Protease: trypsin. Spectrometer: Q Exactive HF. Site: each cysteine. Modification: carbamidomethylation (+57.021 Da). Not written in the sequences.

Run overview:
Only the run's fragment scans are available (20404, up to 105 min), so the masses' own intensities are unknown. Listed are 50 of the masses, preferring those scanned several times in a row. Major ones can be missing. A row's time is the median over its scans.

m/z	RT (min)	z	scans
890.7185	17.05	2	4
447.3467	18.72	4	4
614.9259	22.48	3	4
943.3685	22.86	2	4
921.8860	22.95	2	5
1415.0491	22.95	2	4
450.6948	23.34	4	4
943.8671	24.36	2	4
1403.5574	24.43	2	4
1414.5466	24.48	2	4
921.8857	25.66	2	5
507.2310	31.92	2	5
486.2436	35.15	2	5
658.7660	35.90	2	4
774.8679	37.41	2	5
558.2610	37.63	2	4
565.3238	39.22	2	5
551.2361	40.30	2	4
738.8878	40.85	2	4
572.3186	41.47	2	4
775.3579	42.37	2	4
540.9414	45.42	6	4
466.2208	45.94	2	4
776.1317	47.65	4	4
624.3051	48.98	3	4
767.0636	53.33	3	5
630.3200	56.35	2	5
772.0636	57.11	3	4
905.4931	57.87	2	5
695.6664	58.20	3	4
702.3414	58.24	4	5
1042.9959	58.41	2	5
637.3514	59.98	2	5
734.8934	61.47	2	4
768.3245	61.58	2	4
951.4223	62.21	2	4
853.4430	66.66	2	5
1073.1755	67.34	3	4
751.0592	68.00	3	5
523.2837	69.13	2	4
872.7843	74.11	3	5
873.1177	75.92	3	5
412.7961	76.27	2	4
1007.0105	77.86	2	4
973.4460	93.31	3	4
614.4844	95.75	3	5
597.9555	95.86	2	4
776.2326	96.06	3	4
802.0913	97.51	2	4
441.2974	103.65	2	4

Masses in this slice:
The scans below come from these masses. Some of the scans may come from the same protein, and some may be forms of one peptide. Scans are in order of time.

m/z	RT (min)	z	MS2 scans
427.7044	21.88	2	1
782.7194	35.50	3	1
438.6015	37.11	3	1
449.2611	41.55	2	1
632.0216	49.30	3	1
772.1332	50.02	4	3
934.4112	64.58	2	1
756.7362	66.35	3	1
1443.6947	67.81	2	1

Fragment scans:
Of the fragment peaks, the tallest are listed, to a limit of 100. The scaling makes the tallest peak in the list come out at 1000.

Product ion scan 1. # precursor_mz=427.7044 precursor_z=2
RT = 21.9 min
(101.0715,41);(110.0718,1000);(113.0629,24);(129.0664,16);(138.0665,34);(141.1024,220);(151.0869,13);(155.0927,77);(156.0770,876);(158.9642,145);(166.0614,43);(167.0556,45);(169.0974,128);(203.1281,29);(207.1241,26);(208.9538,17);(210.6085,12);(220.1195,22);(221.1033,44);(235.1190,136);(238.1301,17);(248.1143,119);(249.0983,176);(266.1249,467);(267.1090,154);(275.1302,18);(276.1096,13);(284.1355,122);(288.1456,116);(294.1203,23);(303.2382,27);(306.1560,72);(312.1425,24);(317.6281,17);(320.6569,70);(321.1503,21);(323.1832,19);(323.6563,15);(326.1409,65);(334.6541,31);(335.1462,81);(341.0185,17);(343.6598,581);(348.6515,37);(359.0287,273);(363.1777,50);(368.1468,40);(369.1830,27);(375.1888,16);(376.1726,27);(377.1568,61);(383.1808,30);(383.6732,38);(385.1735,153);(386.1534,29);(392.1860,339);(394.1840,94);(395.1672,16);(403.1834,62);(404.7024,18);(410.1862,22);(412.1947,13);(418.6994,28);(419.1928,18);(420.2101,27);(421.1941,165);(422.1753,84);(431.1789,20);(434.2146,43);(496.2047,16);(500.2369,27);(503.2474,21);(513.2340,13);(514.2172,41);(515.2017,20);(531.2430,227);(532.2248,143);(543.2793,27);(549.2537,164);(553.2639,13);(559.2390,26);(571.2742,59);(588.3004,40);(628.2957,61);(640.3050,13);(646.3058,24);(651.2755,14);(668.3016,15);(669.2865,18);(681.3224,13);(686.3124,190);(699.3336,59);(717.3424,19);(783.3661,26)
Candidates: {"HEQTDPK": 0.80, "something unlisted": 0.20}
Peak annotations: Q immonium 101.0715; H immonium 110.0718; b2-H2O 249.0983; b2 267.1090; b3-H2O 377.1568; b3 395.1672; precursor-H2O^2+ 418.6994; precursor-NH3^2+ 419.1928; y5-NH3 571.2742; y5 588.3004; y6-H2O 699.3336; y6 717.3424

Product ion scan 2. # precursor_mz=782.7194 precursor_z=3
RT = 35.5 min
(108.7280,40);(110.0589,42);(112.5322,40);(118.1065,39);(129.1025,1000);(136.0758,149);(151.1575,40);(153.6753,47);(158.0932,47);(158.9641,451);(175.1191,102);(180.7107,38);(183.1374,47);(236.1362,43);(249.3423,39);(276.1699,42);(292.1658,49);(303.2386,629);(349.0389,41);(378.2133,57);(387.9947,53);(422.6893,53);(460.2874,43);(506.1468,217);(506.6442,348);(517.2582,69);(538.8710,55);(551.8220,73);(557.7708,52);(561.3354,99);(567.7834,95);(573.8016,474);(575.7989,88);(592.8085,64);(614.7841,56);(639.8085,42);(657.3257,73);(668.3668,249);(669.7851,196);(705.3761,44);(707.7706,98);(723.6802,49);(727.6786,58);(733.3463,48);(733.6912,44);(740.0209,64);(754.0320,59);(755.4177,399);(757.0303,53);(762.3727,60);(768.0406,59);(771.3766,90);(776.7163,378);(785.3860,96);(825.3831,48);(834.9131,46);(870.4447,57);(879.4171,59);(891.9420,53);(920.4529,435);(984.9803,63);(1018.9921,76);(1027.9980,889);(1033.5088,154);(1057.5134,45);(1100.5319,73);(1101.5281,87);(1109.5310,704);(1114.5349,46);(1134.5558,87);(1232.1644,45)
Candidates: unidentified

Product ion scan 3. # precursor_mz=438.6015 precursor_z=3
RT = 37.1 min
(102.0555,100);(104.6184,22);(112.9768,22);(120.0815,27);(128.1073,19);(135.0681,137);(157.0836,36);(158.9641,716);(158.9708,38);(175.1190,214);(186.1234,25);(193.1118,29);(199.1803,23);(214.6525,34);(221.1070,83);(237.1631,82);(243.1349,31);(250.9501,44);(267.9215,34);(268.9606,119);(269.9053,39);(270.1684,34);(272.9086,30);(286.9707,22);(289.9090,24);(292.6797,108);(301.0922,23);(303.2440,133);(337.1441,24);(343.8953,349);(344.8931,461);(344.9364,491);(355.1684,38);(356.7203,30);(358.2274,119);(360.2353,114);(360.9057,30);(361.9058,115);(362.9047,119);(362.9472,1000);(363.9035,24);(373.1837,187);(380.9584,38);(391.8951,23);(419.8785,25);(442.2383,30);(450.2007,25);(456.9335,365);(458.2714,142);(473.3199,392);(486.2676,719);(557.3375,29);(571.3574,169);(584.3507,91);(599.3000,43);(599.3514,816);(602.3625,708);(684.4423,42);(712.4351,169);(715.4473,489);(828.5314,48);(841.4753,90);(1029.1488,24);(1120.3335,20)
Candidates: unassigned

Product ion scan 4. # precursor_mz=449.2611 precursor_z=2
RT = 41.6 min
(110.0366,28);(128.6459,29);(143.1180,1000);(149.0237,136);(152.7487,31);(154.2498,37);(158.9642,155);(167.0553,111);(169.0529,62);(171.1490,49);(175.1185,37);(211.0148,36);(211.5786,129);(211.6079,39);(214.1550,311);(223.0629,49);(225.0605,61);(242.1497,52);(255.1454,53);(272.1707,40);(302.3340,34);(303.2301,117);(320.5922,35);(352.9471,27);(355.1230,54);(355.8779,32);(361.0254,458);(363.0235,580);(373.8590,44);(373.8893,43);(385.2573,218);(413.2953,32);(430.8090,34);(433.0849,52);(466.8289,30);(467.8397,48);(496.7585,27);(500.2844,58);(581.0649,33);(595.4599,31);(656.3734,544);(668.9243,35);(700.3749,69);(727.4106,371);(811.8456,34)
Candidates: {"GIAAAELPR": 0.95}
Peak annotations: a2 143.1180; y1 175.1185; a3 214.1550; b3 242.1497; y2-NH3 255.1454; y2 272.1707; y3 385.2573; y6 656.3734; y7 727.4106

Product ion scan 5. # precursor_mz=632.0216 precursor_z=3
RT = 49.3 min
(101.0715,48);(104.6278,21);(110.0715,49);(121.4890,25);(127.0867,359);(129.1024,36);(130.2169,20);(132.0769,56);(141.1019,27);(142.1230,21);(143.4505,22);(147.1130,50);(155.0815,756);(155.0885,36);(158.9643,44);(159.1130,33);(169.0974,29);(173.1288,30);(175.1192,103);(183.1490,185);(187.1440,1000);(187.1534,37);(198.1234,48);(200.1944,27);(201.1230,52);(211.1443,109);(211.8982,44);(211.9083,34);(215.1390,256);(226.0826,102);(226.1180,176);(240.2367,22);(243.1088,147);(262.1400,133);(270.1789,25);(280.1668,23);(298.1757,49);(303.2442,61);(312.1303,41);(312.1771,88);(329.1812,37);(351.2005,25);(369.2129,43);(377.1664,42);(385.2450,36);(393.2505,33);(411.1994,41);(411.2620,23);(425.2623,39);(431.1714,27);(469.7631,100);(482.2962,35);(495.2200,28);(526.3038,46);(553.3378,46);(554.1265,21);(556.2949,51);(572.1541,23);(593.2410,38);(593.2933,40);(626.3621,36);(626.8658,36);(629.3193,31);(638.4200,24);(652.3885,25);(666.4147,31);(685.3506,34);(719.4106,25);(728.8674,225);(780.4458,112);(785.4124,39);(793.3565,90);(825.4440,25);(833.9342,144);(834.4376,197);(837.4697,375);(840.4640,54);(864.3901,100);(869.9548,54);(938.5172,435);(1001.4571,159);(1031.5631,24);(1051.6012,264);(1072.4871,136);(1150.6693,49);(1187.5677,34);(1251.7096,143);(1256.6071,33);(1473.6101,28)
Candidates: {"ARESGRPALLELLTDPR": 0.90}
Peak annotations: y1 175.1192; b9^2+ 469.7631; b10^2+ 526.3038; b9 938.5172; b10 1051.6012

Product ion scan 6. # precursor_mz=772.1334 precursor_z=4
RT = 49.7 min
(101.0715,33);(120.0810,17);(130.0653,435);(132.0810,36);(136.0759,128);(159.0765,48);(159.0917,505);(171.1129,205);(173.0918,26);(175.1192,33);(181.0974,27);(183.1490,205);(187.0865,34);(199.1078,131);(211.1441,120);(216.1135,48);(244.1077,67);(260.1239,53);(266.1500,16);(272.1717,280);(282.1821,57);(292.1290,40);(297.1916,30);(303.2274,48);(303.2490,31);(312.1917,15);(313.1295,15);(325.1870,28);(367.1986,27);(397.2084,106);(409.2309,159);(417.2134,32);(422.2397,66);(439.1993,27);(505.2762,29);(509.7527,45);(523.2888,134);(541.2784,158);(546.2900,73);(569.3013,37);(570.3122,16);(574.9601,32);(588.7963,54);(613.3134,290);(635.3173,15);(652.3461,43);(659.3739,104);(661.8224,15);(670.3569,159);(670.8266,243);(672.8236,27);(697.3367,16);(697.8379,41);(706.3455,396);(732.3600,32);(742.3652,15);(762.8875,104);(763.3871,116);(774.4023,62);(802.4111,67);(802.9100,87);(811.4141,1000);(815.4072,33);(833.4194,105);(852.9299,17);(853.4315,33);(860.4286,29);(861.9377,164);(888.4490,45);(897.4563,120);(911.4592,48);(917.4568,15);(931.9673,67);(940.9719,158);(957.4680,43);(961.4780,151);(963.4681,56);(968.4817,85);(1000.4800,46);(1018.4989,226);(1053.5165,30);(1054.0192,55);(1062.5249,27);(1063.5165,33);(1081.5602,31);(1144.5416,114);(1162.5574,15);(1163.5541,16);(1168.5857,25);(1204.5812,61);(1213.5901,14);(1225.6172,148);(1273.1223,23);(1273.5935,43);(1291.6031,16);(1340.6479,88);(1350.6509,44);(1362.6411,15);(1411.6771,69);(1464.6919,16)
Candidates: {"RHGLEVAGNQPYAIDPAEDTTVPVHGDAR": 0.40, "WHEHPQERQELSALREELSALDQGAR": 0.05, "something unlisted": 0.55}
More than one sequence is compatible with the scan.
Peak annotations (best match): Q immonium 101.0715; Y immonium 136.0759; y1 175.1192; y3^2+ 181.0974; int AIDP 397.2084; y8-NH3^2+ 417.2134; b15^3+ 541.2784; b12^2+ 661.8224; b15-H2O^2+ 802.4111; b15-NH3^2+ 802.9100; b15^2+ 811.4141; y8-NH3 833.4194; b9-NH3 917.4568; b10 1062.5249; y13-NH3 1350.6509; b27-H2O^2+ 1411.6771; y14 1464.6919
Further peaks fit a co-eluting peptide: TPPAGVFYQGWSATPIANGSLGHDIHHPR, charge 4, m/z 771.64; its peaks: b2 199.1078; y2 272.1717; b4 367.1986; y3 409.2309; b6 523.2888; y4 546.2900; y5 659.3739; b7 670.3569; y6 774.4023; y7 911.4592; b9 961.4780; y8 968.4817; b10 1018.4989; y9 1081.5602; b11 1204.5812; y11 1225.6172; b13 1362.6411

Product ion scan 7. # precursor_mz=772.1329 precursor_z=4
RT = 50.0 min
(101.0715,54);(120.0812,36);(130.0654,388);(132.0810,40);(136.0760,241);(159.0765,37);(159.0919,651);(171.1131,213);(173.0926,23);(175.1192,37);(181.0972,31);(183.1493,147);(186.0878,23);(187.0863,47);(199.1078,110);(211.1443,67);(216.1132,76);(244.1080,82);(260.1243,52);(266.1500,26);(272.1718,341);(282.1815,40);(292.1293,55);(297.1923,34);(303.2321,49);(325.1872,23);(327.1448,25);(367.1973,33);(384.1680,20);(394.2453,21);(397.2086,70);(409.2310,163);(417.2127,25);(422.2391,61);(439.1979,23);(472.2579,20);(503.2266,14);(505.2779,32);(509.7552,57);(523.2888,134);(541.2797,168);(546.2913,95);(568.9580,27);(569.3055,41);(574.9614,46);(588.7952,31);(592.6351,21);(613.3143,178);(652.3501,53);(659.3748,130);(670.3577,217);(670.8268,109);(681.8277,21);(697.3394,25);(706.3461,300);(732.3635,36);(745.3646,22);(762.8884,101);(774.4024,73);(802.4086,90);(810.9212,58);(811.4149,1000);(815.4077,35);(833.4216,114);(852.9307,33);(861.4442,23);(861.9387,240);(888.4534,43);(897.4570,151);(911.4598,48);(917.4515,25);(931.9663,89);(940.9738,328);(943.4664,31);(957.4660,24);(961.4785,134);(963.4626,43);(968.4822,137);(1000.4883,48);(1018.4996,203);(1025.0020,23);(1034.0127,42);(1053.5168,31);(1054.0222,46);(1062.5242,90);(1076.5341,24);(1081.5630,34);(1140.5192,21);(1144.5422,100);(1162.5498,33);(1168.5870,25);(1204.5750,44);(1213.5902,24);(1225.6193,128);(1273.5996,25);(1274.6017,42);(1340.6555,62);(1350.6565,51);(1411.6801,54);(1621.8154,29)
Candidates: {"RHGLEVAGNQPYAIDPAEDTTVPVHGDAR": 0.40, "something unlisted": 0.60}
Peak annotations: Q immonium 101.0715; Y immonium 136.0760; y1 175.1192; y3^2+ 181.0972; y7-H2O^2+ 367.1973; int AIDP 397.2086; y8-NH3^2+ 417.2127; int NQPY 503.2266; b15^3+ 541.2797; b13^2+ 697.3394; b15-H2O^2+ 802.4086; b15^2+ 811.4149; y8-NH3 833.4216; b9-NH3 917.4515; b10 1062.5242; y20^2+ 1076.5341; y13-NH3 1350.6565; b27-H2O^2+ 1411.6801; b15 1621.8154

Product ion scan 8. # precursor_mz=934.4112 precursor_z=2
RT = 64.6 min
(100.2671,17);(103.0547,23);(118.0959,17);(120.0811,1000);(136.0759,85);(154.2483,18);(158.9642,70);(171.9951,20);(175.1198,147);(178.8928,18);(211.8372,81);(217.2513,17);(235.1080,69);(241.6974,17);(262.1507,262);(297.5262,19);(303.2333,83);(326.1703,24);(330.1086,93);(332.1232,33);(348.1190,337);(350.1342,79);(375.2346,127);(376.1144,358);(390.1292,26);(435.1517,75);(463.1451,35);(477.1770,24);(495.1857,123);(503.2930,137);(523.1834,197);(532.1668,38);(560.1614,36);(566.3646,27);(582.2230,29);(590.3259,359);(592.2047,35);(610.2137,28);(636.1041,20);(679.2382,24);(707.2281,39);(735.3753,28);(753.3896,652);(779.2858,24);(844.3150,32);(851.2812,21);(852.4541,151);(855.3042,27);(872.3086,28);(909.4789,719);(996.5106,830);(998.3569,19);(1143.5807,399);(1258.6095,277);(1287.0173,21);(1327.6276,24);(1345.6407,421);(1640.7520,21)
Candidates: {"N(-nh3)DYFSDFSGVYSQISR": 0.70, "something unlisted": 0.30}
Peak annotations: F immonium 120.0811; Y immonium 136.0759; y1 175.1198; int FS 235.1080; y2 262.1507; int FSD-H2O 332.1232; a3 348.1190; int FSD 350.1342; y3 375.2346; b3 376.1144; a4 495.1857; y4 503.2930; b4 523.1834; a5 582.2230; y5 590.3259; b5-H2O 592.2047; b5 610.2137; b6-H2O 707.2281; y6-H2O 735.3753; y6 753.3896; a7 844.3150; y7 852.4541; b7 872.3086; y8 909.4789; y9 996.5106; b9-H2O 998.3569; y10 1143.5807; y11 1258.6095; y12-H2O 1327.6276; y12 1345.6407

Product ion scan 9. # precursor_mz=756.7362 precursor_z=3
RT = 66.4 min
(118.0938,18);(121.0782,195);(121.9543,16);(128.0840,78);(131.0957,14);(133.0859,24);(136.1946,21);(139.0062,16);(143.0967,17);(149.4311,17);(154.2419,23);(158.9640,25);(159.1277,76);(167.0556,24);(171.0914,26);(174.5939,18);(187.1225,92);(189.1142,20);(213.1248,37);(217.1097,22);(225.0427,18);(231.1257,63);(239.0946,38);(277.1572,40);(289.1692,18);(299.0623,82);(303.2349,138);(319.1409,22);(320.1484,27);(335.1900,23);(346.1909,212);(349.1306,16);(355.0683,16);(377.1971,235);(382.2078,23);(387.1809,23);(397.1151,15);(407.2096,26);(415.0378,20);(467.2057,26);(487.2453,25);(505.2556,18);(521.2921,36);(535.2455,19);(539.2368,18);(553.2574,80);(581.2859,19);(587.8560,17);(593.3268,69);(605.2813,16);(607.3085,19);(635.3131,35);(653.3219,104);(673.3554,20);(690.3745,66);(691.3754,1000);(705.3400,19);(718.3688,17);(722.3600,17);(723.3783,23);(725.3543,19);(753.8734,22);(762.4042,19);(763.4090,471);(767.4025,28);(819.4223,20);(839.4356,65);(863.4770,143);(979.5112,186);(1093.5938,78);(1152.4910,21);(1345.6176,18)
Candidates: no confident match

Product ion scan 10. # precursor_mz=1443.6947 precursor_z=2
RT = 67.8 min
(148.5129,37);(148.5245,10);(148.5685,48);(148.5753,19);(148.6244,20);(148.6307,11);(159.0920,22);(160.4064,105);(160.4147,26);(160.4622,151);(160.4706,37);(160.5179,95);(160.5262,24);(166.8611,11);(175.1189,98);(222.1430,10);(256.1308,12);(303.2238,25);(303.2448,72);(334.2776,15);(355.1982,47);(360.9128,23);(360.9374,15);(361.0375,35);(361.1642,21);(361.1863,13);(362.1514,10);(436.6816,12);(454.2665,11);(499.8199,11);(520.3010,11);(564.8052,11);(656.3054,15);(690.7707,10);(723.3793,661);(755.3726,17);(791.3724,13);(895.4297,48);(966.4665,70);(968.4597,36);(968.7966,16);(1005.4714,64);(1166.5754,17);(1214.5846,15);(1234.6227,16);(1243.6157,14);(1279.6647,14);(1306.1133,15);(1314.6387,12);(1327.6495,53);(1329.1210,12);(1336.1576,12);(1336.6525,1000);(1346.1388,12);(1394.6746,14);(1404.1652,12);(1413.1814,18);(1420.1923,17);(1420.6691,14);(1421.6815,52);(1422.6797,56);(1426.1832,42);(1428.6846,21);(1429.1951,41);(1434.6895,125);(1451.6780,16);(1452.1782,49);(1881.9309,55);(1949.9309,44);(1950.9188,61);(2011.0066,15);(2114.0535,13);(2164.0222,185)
Candidates: {"VDWPSAVVEGGSSGSGLLTVAGDGSYQLR with a sodium ion in place of a proton (+21.982 Da) (unlocalised)": 0.40, "something unlisted": 0.60}
Peak annotations: W immonium 159.0920; y1 175.1189; int PSA 256.1308; int PSAV 355.1982; int PSAVV 454.2665; b6 656.3054; y6 723.3793; b7 755.3726; y8 895.4297; y9 966.4665; b9 1005.4714; y11 1166.5754; y26^2+ 1243.6157; y12 1279.6647; y27-H2O^2+ 1327.6495; y27^2+ 1336.6525; precursor-H2O^2+ 1434.6895; y20 1881.9309; b23 2164.0222

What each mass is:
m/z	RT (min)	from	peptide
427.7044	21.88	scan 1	HEQTDPK (uncertain)
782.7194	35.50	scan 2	unknown
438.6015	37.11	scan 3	unknown
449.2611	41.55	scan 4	GIAAAELPR
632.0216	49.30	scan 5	ARESGRPALLELLTDPR
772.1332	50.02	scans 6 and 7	RHGLEVAGNQPYAIDPAEDTTVPVHGDAR (only a guess)
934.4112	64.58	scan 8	N(-nh3)DYFSDFSGVYSQISR (uncertain)
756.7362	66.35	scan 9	unknown
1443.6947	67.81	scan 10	VDWPSAVVEGGSSGSGLLTVAGDGSYQLR with a sodium ion in place of a proton (+21.982 Da) (unlocalised) (only a guess)